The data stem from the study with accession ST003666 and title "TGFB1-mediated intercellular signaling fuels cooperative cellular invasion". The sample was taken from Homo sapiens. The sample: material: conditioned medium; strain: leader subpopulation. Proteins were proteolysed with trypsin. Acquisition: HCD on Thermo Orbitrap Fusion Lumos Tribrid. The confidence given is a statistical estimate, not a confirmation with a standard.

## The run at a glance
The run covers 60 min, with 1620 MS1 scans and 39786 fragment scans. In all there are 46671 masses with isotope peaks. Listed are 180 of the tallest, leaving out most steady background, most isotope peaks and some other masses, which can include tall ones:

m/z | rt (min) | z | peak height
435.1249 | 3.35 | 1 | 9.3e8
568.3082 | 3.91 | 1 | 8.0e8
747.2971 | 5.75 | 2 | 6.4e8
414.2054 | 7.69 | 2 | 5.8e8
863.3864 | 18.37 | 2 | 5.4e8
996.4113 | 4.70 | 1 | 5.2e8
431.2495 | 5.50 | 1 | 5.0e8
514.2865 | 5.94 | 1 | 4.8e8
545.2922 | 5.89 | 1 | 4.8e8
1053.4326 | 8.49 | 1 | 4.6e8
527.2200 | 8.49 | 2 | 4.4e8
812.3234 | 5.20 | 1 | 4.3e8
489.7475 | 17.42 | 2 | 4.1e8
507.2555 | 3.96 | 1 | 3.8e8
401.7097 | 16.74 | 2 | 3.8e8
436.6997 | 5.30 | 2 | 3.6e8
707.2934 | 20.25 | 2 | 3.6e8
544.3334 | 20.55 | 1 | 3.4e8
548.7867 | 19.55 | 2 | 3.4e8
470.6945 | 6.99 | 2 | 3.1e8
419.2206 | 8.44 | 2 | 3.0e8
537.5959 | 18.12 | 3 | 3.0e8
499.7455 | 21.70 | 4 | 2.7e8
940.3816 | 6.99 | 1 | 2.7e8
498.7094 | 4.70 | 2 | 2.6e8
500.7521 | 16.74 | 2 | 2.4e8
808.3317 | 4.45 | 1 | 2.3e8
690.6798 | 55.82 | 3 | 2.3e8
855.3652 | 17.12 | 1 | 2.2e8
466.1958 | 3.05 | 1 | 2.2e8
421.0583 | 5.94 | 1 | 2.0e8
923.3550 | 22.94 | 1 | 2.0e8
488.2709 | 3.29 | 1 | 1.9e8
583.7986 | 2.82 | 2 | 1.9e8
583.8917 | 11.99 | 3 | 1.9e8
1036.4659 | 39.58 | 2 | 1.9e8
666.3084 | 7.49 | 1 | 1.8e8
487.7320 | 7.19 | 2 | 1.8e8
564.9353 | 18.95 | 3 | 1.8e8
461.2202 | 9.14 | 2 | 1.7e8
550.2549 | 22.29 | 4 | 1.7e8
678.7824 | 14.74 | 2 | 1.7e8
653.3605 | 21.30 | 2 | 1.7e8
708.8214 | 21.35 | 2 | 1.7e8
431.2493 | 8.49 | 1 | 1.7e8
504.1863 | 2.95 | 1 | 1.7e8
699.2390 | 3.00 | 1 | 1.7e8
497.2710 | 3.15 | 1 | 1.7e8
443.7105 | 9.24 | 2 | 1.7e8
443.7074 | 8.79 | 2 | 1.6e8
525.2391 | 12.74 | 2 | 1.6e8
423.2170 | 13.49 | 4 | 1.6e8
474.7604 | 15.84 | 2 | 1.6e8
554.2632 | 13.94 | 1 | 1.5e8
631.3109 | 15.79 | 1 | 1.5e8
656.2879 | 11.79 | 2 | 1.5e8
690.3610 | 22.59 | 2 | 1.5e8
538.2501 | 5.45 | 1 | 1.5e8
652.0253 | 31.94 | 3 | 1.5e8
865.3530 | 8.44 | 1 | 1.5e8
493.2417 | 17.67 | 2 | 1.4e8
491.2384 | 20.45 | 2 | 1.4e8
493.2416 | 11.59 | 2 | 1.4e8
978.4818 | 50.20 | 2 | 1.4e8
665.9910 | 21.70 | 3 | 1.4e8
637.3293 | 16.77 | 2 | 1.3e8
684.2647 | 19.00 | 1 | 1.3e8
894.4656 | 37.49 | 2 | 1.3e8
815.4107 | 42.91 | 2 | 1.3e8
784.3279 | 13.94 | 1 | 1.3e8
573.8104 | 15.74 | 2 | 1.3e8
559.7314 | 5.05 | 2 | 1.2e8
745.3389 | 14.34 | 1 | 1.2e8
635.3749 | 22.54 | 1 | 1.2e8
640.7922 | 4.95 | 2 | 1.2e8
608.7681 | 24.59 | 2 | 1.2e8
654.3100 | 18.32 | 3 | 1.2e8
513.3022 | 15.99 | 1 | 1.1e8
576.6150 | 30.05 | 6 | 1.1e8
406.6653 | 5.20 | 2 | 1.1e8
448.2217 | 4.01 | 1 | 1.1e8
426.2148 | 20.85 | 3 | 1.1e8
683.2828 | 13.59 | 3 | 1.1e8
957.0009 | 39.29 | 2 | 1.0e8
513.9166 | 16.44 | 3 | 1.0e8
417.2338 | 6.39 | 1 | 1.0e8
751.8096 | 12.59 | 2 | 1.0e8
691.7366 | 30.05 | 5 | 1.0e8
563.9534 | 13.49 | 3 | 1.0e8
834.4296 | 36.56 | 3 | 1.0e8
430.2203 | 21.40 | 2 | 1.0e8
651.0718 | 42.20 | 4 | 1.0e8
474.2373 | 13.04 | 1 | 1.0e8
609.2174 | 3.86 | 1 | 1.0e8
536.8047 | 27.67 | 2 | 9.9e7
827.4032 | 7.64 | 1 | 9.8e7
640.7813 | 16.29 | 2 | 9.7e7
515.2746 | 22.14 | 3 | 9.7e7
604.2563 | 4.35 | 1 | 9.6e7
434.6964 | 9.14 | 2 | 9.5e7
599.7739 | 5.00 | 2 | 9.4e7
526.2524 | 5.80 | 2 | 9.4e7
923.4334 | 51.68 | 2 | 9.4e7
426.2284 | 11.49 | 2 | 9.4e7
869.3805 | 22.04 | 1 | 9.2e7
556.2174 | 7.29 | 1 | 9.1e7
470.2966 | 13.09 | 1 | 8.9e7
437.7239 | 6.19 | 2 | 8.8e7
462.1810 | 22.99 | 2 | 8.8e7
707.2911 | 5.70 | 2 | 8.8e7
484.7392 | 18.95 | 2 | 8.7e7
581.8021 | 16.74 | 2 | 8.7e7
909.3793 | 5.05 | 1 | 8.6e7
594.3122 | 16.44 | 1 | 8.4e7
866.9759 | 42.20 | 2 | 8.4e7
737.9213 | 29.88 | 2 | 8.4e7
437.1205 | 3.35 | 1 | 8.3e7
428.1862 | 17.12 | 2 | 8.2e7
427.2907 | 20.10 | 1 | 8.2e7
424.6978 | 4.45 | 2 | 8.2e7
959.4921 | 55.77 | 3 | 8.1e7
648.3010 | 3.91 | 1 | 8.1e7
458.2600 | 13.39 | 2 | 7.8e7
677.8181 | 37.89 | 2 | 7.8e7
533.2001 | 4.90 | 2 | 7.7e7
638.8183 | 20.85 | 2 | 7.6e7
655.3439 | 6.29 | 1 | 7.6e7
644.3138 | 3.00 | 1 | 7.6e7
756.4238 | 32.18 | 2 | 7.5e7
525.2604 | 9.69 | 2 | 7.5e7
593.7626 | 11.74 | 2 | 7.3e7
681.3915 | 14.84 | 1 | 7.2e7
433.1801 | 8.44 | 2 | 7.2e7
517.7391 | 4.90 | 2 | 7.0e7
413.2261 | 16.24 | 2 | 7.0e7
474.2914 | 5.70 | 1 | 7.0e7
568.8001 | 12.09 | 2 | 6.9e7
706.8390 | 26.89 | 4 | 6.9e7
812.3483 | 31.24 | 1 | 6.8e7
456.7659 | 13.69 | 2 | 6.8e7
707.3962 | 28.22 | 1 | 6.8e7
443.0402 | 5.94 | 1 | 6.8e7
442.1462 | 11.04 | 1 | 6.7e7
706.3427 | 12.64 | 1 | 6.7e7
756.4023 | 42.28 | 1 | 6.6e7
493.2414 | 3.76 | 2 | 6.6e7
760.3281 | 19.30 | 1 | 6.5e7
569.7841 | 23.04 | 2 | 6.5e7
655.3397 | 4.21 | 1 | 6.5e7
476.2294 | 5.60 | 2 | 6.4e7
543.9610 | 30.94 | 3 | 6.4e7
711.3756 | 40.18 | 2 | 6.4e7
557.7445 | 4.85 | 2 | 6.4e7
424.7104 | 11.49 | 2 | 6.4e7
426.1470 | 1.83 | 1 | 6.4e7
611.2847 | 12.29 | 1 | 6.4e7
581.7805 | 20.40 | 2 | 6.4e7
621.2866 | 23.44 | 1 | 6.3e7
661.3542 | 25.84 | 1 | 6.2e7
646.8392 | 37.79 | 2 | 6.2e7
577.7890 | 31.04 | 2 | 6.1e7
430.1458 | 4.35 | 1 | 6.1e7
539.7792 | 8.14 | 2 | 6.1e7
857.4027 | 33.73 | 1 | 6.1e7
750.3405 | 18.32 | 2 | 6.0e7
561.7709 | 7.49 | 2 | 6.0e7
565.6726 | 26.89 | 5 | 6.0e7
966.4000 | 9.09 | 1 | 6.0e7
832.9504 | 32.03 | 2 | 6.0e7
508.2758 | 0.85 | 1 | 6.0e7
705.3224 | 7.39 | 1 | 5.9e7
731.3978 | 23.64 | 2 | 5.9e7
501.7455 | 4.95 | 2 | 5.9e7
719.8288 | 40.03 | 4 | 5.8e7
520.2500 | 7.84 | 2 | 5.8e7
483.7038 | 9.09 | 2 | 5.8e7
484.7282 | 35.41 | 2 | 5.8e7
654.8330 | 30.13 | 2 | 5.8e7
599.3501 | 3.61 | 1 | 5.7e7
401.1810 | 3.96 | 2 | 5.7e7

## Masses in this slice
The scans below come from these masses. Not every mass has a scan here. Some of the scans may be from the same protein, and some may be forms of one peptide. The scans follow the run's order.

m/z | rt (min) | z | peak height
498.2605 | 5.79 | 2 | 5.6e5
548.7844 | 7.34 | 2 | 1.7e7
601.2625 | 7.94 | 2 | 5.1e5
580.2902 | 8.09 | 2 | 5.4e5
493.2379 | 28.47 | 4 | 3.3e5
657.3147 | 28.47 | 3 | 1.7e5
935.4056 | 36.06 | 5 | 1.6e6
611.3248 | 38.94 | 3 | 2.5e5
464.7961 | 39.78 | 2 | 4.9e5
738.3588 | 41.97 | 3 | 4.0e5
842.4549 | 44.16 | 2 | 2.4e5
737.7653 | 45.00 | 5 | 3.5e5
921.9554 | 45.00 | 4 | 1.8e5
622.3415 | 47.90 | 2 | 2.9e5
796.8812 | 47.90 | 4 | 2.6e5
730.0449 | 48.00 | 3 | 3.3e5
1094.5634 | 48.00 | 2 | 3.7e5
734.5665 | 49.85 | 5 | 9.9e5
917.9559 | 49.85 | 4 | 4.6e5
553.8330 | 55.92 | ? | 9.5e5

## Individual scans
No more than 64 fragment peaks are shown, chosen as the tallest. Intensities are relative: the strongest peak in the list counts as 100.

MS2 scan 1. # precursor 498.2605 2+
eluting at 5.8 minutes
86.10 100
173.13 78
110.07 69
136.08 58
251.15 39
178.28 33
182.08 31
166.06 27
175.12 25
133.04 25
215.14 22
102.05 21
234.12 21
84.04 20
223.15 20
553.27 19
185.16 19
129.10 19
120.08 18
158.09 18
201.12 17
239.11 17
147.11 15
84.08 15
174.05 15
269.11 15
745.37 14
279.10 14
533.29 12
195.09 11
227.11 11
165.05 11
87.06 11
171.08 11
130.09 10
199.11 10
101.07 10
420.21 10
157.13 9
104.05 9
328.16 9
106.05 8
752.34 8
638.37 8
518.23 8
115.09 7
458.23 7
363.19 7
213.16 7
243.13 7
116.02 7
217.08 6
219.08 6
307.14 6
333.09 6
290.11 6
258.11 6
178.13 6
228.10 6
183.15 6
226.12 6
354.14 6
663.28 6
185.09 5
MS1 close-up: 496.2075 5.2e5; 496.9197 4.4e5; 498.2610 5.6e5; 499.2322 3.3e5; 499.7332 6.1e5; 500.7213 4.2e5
Match: LHPDLGTDK
ID confidence: 0.80
Protein: L-lactate dehydrogenase A chain (LDHA, P00338), if the peptide is right
Explained peaks: 86.10 -> Imm-L/I, 110.07 -> Imm-H, 251.15 -> b2, 223.15 -> a2, 129.10 -> y1-H2O, 147.11 -> y1, 84.08 -> Imm-K-NH3, 745.37 -> y7, 533.29 -> y5, 130.09 -> y1-NH3, 420.21 -> y4, 363.19 -> y3

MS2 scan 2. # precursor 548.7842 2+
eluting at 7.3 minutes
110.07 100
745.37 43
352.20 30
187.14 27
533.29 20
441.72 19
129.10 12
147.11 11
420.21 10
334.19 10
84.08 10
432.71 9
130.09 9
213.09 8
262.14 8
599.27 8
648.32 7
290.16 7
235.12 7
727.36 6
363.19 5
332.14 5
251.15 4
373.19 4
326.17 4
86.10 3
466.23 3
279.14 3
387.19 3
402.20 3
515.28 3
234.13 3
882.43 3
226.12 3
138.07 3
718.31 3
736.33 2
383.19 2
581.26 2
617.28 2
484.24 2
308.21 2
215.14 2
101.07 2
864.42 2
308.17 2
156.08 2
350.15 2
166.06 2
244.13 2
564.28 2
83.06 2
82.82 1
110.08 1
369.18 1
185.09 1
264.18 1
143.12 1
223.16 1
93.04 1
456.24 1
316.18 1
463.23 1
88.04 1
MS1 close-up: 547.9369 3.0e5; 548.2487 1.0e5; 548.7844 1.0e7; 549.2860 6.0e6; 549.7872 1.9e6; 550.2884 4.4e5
Match: TLHPDLGTDK
ID confidence: 0.99
Protein: L-lactate dehydrogenase A chain (LDHA, P00338)
Explained peaks: 110.07 -> Imm-H, 745.37 -> y7, 352.20 -> b3, 187.14 -> a2, 533.29 -> y5, 441.72 -> y8 2+, 129.10 -> y1-H2O, 147.11 -> y1, 420.21 -> y4, 334.19 -> b3-H2O, 84.08 -> Imm-K-NH3, 432.71 -> y8-H2O 2+, 130.09 -> y1-NH3, 213.09 -> int(PD), 262.14 -> y2, 599.27 -> int(PDLGTD), 648.32 -> y6, 235.12 -> int(HP), 727.36 -> y7-H2O, 363.19 -> y3, 251.15 -> int(LH), 373.19 -> y7 2+, 326.17 -> int(PDL), 86.10 -> Imm-L/I, 387.19 -> int(DLGT), 402.20 -> y4-H2O, 515.28 -> y5-H2O, 882.43 -> y8, 383.19 -> int(PDLG), 484.24 -> int(PDLGT), 215.14 -> b2, 864.42 -> y8-H2O, 350.15 -> int(HPD), 244.13 -> y2-H2O, 564.28 -> b5, 185.09 -> int(PD-CO), 223.16 -> int(LH-CO), 463.23 -> int(LHPD), 88.04 -> Imm-D

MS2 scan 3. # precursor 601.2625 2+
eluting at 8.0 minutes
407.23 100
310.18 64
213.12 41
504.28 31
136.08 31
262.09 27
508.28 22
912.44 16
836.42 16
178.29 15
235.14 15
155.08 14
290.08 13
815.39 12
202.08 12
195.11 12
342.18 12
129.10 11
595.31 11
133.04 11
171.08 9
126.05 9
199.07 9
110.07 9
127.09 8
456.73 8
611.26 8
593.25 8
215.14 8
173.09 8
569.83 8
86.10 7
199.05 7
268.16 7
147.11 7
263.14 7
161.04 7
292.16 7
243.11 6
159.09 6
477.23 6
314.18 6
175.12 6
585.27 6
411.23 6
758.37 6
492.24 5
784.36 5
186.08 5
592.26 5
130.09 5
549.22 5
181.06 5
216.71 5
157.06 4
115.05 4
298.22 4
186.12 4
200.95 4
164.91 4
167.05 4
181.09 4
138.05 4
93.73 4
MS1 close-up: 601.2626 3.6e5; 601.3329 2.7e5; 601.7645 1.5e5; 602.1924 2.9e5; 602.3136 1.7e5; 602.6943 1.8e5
Match: C[Carbamidomethyl]EPGYSPTYK
ID confidence: 0.99
Protein: Cathepsin B (CTSB, P07858)
Explained peaks: 310.18 -> y2, 136.08 -> Imm-Y, 262.09 -> a2, 508.28 -> y4, 912.44 -> y8, 290.08 -> b2, 815.39 -> y7, 129.10 -> y1-H2O, 595.31 -> y5, 133.04 -> a1, 456.73 -> y8 2+, 147.11 -> y1, 292.16 -> y2-H2O, 411.23 -> y3, 758.37 -> y6, 592.26 -> precursor-H2O 2+, 130.09 -> y1-NH3

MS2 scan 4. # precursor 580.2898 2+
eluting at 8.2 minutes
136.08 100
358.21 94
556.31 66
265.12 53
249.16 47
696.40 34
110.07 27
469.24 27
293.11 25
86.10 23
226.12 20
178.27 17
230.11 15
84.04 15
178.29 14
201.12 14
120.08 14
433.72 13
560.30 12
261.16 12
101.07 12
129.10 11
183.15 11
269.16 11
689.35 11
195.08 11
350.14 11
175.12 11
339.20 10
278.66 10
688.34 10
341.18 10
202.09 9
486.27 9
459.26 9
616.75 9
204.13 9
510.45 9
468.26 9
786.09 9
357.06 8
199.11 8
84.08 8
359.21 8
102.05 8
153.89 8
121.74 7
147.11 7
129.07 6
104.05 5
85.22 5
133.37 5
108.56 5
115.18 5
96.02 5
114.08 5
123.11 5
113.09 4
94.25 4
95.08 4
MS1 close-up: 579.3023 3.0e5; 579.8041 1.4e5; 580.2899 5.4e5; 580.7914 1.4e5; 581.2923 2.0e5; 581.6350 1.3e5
Match: YEGNPIQPGGK
ID confidence: 0.99
Protein: Basement membrane-specific heparan sulfate proteoglycan core protein (HSPG2, P98160)
Explained peaks: 136.08 -> Imm-Y, 358.21 -> y4, 265.12 -> a2, 696.40 -> y7, 469.24 -> y5-NH3, 293.11 -> b2, 86.10 -> Imm-L/I, 226.12 -> int(QP), 84.04 -> Imm-E-H2O, 261.16 -> y3, 101.07 -> Imm-Q, 129.10 -> y1-H2O, 350.14 -> b3, 339.20 -> int(PIQ), 341.18 -> y4-NH3, 486.27 -> y5, 204.13 -> y2, 84.08 -> Imm-K-NH3, 102.05 -> Imm-E, 147.11 -> y1

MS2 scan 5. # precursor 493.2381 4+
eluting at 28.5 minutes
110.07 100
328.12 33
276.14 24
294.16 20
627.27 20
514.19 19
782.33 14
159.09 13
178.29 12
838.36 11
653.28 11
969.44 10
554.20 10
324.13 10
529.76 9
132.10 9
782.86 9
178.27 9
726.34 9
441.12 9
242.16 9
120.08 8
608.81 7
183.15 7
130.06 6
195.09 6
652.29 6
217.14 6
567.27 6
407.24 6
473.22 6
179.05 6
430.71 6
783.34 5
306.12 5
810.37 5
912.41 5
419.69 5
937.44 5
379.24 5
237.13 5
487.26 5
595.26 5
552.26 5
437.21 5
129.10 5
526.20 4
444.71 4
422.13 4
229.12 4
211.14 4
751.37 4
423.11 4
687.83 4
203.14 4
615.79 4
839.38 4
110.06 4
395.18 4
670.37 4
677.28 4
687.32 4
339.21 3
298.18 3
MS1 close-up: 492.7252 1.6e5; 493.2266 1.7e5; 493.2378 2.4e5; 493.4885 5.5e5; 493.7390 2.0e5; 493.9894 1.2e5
Match: LGVHPLSC[Carbamidomethyl]HGWVLGEHGD
ID confidence: 0.90
Protein: L-lactate dehydrogenase A chain (LDHA, P00338)
Explained peaks: 110.07 -> Imm-H, 328.12 -> y3, 294.16 -> int(GVH), 627.27 -> y6, 514.19 -> y5, 159.09 -> Imm-W, 969.44 -> y9, 324.13 -> int(GEH), 529.76 -> b10 2+, 726.34 -> y7, 652.29 -> int(PLSC[Carbamidomethyl]HG), 407.24 -> b4, 306.12 -> int(GEH-H2O), 912.41 -> y8, 379.24 -> a4, 437.21 -> int(LGEH), 677.28 -> y12 2+, 298.18 -> int(PLS)

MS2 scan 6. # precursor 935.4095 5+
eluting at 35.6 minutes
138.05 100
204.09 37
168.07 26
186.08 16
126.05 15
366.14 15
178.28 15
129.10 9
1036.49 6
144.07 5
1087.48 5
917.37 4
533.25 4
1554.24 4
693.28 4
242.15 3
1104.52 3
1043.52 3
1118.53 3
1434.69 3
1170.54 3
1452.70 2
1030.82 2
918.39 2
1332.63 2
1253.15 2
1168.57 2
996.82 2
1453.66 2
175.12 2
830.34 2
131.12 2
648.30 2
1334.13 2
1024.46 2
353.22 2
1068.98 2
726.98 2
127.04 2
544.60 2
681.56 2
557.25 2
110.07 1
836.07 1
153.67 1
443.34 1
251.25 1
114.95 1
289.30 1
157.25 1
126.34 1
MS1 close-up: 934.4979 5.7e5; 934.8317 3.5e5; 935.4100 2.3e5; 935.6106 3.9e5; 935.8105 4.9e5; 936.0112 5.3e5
Match: IQGEEIVFHDLNLTAHGISHC[Carbamidomethyl]PTC[Carbamidomethyl]R plus an N-glycan near 1769 Da; its composition is open
ID confidence: 0.90
Protein: Basement membrane-specific heparan sulfate proteoglycan core protein (HSPG2, P98160)
Explained peaks: 138.05 -> HexNAc fragment, 204.09 -> HexNAc, 168.07 -> HexNAc-2H2O, 186.08 -> HexNAc-H2O, 366.14 -> HexHexNAc, 1036.49 -> b9-NH3, 144.07 -> HexNAc fragment, 1087.48 -> y9, 917.37 -> y7, 533.25 -> y4, 1554.24 -> Y1 2+, 693.28 -> y5, 242.15 -> b2, 1452.70 -> Y0 2+, 1168.57 -> b10, 175.12 -> y1, 830.34 -> y6, 648.30 -> y11 2+, 557.25 -> b5, 110.07 -> Imm-H

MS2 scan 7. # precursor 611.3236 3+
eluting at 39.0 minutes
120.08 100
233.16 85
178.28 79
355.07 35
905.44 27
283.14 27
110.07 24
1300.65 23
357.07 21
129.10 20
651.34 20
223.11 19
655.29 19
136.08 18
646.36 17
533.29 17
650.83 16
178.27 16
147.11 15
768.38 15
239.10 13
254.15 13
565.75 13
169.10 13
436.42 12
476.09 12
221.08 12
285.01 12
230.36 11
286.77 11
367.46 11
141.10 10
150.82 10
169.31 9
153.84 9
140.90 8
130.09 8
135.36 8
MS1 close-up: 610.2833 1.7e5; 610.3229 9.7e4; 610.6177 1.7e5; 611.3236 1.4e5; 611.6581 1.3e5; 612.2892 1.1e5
Match: FISAIPANIHIYDTEK
ID confidence: 0.90
Protein: Glycylpeptide N-tetradecanoyltransferase 1 (NMT1, P30419)
Explained peaks: 120.08 -> Imm-F, 233.16 -> a2, 905.44 -> y7, 283.14 -> int(PAN), 110.07 -> Imm-H, 1300.65 -> y11, 129.10 -> y1-H2O, 655.29 -> y5, 136.08 -> Imm-Y, 646.36 -> int(PANIHI), 650.83 -> y11 2+, 147.11 -> y1, 768.38 -> y6, 169.10 -> int(PA), 141.10 -> int(PA-CO), 130.09 -> y1-NH3

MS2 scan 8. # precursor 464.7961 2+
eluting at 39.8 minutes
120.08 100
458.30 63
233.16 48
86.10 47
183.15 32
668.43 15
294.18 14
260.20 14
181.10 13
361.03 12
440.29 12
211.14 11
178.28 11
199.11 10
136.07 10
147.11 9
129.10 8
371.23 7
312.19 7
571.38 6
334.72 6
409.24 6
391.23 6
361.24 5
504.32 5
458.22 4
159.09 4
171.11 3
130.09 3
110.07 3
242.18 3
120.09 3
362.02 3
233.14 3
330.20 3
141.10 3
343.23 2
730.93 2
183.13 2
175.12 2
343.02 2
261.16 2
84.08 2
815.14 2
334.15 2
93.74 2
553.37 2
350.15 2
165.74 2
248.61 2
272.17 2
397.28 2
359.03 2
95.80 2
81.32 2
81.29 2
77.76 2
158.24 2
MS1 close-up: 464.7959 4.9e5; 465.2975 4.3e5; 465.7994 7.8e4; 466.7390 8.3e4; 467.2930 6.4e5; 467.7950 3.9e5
Match: FLPLPTIK
ID confidence: 0.99
Protein: Basement membrane-specific heparan sulfate proteoglycan core protein (HSPG2, P98160)
Explained peaks: 120.08 -> Imm-F, 458.30 -> y4, 233.16 -> a2, 86.10 -> Imm-L/I, 183.15 -> int(LP-CO), 668.43 -> y6, 294.18 -> int(LPT-H2O), 260.20 -> y2, 181.10 -> int(PT-H2O), 440.29 -> y4-H2O, 211.14 -> int(LP), 199.11 -> int(PT), 147.11 -> y1, 129.10 -> y1-H2O, 312.19 -> int(LPT), 571.38 -> y5, 334.72 -> y6 2+, 409.24 -> int(PLPT), 361.24 -> y3, 171.11 -> int(PT-CO), 130.09 -> y1-NH3, 242.18 -> y2-H2O, 343.23 -> y3-H2O, 261.16 -> b2, 84.08 -> Imm-K-NH3, 553.37 -> y5-H2O

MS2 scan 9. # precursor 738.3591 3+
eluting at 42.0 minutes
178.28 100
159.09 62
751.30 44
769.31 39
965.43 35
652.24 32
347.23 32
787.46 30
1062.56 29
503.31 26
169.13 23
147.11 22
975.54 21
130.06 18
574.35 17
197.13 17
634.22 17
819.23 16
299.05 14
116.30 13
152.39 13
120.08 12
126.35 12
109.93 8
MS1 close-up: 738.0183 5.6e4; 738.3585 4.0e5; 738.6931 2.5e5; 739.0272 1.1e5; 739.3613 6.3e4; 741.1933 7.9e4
Match: GEHGDSSVPVWSGMNVAGVSLK
ID confidence: 0.90
Protein: L-lactate dehydrogenase A chain (LDHA, P00338)
Explained peaks: 159.09 -> Imm-W, 751.30 -> b8-H2O, 769.31 -> b8, 965.43 -> b10, 652.24 -> b7-H2O, 347.23 -> y3, 787.46 -> y8, 1062.56 -> y11, 503.31 -> y5, 169.13 -> int(VP-CO), 147.11 -> y1, 975.54 -> y10, 574.35 -> y6, 197.13 -> int(VP)

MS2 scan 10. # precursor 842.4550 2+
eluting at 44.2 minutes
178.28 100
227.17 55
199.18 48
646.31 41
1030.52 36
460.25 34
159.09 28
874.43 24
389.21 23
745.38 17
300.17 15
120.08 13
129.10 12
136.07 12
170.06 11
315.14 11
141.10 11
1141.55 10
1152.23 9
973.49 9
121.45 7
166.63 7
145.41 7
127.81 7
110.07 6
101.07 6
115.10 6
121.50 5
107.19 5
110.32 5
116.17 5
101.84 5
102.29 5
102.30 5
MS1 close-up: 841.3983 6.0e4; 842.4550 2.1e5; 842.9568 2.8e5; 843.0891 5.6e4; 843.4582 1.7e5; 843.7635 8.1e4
Match: LLLWQGVEVGEAGQGK
ID confidence: 0.99
Protein: Basement membrane-specific heparan sulfate proteoglycan core protein (HSPG2, P98160)
Explained peaks: 227.17 -> b2, 199.18 -> a2, 646.31 -> y7, 1030.52 -> y11, 460.25 -> y5, 159.09 -> Imm-W, 874.43 -> y9, 389.21 -> y4, 745.38 -> y8, 300.17 -> int(LW), 129.10 -> y1-H2O, 315.14 -> int(WQ), 1141.55 -> y12-NH3, 973.49 -> y10, 101.07 -> Imm-Q

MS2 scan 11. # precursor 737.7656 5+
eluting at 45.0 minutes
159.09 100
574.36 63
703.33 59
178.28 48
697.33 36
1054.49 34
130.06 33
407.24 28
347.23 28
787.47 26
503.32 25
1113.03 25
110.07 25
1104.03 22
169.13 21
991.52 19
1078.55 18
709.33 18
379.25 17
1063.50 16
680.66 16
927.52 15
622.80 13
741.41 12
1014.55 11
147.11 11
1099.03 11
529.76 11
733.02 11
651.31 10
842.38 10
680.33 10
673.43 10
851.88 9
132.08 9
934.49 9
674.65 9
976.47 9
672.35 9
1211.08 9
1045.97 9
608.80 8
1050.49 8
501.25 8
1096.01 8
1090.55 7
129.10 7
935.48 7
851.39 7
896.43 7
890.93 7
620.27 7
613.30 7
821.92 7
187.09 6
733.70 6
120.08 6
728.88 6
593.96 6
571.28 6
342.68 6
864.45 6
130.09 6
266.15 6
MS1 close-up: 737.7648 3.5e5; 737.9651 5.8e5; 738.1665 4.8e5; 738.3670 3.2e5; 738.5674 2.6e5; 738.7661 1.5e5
Compared with scan 9, the neutral mass is about 1471.74 Da heavier. The peaks in common include that scan's y1, y3, y5, y6 and y8.
Match: LGVHPLSC[Carbamidomethyl]HGWVLGEHGDSSVPVWSGM[Oxidation]NVAGVSLK
ID confidence: 0.99
Protein: L-lactate dehydrogenase A chain (LDHA, P00338)
Explained peaks: 159.09 -> Imm-W, 574.36 -> y6, 1054.49 -> b20-H2O 2+, 407.24 -> b4, 347.23 -> y3, 787.47 -> y8, 503.32 -> y5, 1113.03 -> b21 2+, 110.07 -> Imm-H, 1104.03 -> b21-H2O 2+, 991.52 -> y10, 1078.55 -> y11, 709.33 -> b20 3+, 379.25 -> a4, 1063.50 -> b20 2+, 680.66 -> b19 3+ M+1, 622.80 -> b11 2+, 147.11 -> y1, 529.76 -> b10 2+, 651.31 -> b18 3+, 680.33 -> b19 3+, 673.43 -> y7, 934.49 -> y9, 976.47 -> b18 2+, 672.35 -> b12 2+, 1211.08 -> b23 2+, 501.25 -> b9 2+, 129.10 -> y1-H2O, 821.92 -> b15 2+, 728.88 -> b13 2+, 593.96 -> b16 3+, 864.45 -> b8, 130.09 -> y1-NH3

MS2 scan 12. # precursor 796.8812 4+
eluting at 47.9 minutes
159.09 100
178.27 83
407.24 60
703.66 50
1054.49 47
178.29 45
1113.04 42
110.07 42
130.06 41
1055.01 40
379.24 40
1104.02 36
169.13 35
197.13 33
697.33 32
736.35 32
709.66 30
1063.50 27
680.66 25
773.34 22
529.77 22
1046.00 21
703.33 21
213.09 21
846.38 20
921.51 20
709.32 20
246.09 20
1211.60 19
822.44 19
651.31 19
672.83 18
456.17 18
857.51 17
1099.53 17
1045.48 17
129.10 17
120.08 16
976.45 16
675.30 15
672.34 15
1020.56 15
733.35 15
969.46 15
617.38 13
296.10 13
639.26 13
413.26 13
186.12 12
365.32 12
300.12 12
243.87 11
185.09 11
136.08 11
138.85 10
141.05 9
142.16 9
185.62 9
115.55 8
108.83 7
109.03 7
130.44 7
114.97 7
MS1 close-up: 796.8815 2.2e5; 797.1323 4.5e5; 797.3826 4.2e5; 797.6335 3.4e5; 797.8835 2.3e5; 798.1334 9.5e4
Compared with scan 11, the neutral mass is about 500.30 Da lighter. Shared peaks include scan 11's b4, b10 2+, b12 2+, b18 2+, b18 3+, b20 2+, b20 3+ and b21 2+.
Match: LGVHPLSC[Carbamidomethyl]HGWVLGEHGDSSVPVWSGMNVA
ID confidence: 0.60
Protein: L-lactate dehydrogenase A chain (LDHA, P00338), if the peptide is right
Explained peaks: 159.09 -> Imm-W, 407.24 -> b4, 1054.49 -> b20-H2O 2+, 1113.04 -> b21 2+, 110.07 -> Imm-H, 1055.01 -> y20-H2O 2+, 379.24 -> a4, 1104.02 -> b21-H2O 2+, 709.66 -> b20 3+ M+1, 1063.50 -> b20 2+, 529.77 -> b10 2+, 846.38 -> y8-NH3, 709.32 -> b20 3+, 651.31 -> b18 3+, 976.45 -> b18 2+, 672.34 -> b12 2+, 617.38 -> b6

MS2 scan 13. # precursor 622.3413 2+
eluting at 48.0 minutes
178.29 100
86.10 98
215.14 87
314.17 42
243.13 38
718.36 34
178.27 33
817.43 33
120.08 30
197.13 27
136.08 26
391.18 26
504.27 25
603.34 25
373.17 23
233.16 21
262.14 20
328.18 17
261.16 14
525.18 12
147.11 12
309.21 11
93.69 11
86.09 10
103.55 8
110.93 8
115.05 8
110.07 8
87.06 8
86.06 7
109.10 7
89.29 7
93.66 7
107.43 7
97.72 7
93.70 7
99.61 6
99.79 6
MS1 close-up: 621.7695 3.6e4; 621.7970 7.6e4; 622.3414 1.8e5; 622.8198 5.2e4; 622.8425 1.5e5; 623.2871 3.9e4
Match: ELALVDVLEDK
ID confidence: 0.50
Other possibilities: ELALVDVIEDK [0.50]
I/L variants: identical fragment masses.
Protein: L-lactate dehydrogenase A chain (LDHA, P00338) (or a close relative)
Explained peaks (first sequence): 86.10 -> Imm-L/I, 215.14 -> a2, 314.17 -> b3, 243.13 -> b2, 718.36 -> y6, 817.43 -> y7, 391.18 -> y3, 504.27 -> y4, 603.34 -> y5, 373.17 -> y3-H2O, 262.14 -> y2, 328.18 -> int(LVD), 147.11 -> y1

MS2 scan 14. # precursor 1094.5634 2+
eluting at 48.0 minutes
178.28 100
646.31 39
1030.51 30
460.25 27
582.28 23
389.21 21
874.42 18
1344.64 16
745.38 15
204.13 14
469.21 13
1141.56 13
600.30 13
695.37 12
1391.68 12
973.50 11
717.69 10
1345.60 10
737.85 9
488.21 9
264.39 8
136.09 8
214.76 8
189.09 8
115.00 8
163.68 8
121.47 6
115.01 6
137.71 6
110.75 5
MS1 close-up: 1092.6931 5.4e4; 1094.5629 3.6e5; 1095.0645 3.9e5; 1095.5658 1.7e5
Against scan 10, this peptide measures about 504.22 Da heavier. Recurring here: that scan's y4, y5, y7, y8, y9, y10 and y11.
Match: TSTASGLLLWQGVEVGEAGQGK
ID confidence: 0.90
Protein: Basement membrane-specific heparan sulfate proteoglycan core protein (HSPG2, P98160)
Explained peaks: 646.31 -> y7, 1030.51 -> y11, 460.25 -> y5, 389.21 -> y4, 874.42 -> y9, 1344.64 -> y13, 745.38 -> y8, 204.13 -> y2, 1141.56 -> y12-NH3, 600.30 -> b7-H2O, 973.50 -> y10, 189.09 -> b2

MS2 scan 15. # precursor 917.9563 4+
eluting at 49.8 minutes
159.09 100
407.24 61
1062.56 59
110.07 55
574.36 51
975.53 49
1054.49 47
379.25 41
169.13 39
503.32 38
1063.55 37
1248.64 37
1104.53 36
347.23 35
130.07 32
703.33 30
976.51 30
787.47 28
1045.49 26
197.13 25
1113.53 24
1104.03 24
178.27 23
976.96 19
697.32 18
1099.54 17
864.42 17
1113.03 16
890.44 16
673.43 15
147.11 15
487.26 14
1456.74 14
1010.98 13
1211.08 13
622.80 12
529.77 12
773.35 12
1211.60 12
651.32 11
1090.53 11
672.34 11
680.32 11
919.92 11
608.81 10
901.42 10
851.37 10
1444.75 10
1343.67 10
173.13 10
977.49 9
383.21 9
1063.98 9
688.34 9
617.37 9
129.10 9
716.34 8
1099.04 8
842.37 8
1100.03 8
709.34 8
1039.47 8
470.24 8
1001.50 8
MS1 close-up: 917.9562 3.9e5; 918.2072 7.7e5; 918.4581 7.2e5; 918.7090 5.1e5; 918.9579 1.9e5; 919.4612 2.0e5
Relative to scan 11, this peptide measures about 16.00 Da lighter. Recurring here: scan 11's b21 2+, b23 2+, y1, y3, y5, y6, y7 and y8. Moved by the same mass: that scan's y10 to 975.53, y11 to 1062.56.
Match: LGVHPLSC[Carbamidomethyl]HGWVLGEHGDSSVPVWSGMNVAGVSLK
ID confidence: 0.99
Protein: L-lactate dehydrogenase A chain (LDHA, P00338)
Explained peaks: 159.09 -> Imm-W, 407.24 -> b4, 1062.56 -> y11, 110.07 -> Imm-H, 574.36 -> y6, 975.53 -> y10, 1054.49 -> b20-H2O 2+, 379.25 -> a4, 169.13 -> int(VP-CO), 503.32 -> y5, 1248.64 -> y12, 1104.53 -> b21-H2O 2+ M+1, 347.23 -> y3, 787.47 -> y8, 197.13 -> int(VP), 1113.53 -> b21 2+ M+1, 1104.03 -> b21-H2O 2+, 1113.03 -> b21 2+, 890.44 -> b16 2+, 673.43 -> y7, 147.11 -> y1, 1456.74 -> b13, 1010.98 -> b19-H2O 2+, 1211.08 -> b23 2+, 622.80 -> b11 2+, 529.77 -> b10 2+, 651.32 -> b18 3+, 672.34 -> b12 2+, 680.32 -> b19 3+, 1444.75 -> y14, 1343.67 -> b12, 383.21 -> int(PVW), 617.37 -> b6, 129.10 -> y1-H2O, 709.34 -> b20 3+, 470.24 -> int(PVWS), 1001.50 -> b9

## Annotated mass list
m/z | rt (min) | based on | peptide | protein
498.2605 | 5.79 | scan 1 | LHPDLGTDK (uncertain) | LDHA, if the peptide is right
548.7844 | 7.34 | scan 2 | TLHPDLGTDK | LDHA
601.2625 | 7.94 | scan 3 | C[Carbamidomethyl]EPGYSPTYK | CTSB
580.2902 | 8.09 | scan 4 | YEGNPIQPGGK | HSPG2
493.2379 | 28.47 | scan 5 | LGVHPLSC[Carbamidomethyl]HGWVLGEHGD | LDHA
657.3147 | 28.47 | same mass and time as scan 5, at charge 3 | LGVHPLSC[Carbamidomethyl]HGWVLGEHGD | LDHA
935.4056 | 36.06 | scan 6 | IQGEEIVFHDLNLTAHGISHC[Carbamidomethyl]PTC[Carbamidomethyl]R plus an N-glycan near 1769 Da; its composition is open | HSPG2
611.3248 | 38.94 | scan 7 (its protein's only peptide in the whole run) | FISAIPANIHIYDTEK | NMT1 (rests on one peptide)
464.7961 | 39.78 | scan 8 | FLPLPTIK | HSPG2
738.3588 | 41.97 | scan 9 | GEHGDSSVPVWSGMNVAGVSLK | LDHA
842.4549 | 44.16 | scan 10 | LLLWQGVEVGEAGQGK | HSPG2
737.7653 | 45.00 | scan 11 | LGVHPLSC[Carbamidomethyl]HGWVLGEHGDSSVPVWSGM[Oxidation]NVAGVSLK | LDHA
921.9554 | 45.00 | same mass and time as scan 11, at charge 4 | LGVHPLSC[Carbamidomethyl]HGWVLGEHGDSSVPVWSGM[Oxidation]NVAGVSLK | LDHA
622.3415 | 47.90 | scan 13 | ELALVDVLEDK (I or L uncertain) | LDHA (or a close relative)
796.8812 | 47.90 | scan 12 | LGVHPLSC[Carbamidomethyl]HGWVLGEHGDSSVPVWSGMNVA (uncertain) | LDHA, if the peptide is right
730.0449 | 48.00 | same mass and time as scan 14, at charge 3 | TSTASGLLLWQGVEVGEAGQGK | HSPG2
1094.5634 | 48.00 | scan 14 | TSTASGLLLWQGVEVGEAGQGK | HSPG2
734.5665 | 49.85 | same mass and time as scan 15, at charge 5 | LGVHPLSC[Carbamidomethyl]HGWVLGEHGDSSVPVWSGMNVAGVSLK | LDHA
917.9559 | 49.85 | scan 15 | LGVHPLSC[Carbamidomethyl]HGWVLGEHGDSSVPVWSGMNVAGVSLK | LDHA
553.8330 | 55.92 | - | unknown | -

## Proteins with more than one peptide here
- Scans 2, 5, 9, 11, 13 and 15: 5 peptides of L-lactate dehydrogenase A chain (LDHA, P00338). These scans cover residues 47-57 and 178-222 of its 332 residues. 1 of the peptides could also come from a close relative. Scans 1 and 12 may belong here too.
- Scans 4, 6, 8, 10 and 14: 5 peptides of Basement membrane-specific heparan sulfate proteoglycan core protein (HSPG2, P98160). These scans cover residues 858-868, 3673-3680, 3825-3849 and 4236-4257 of its 4391 residues.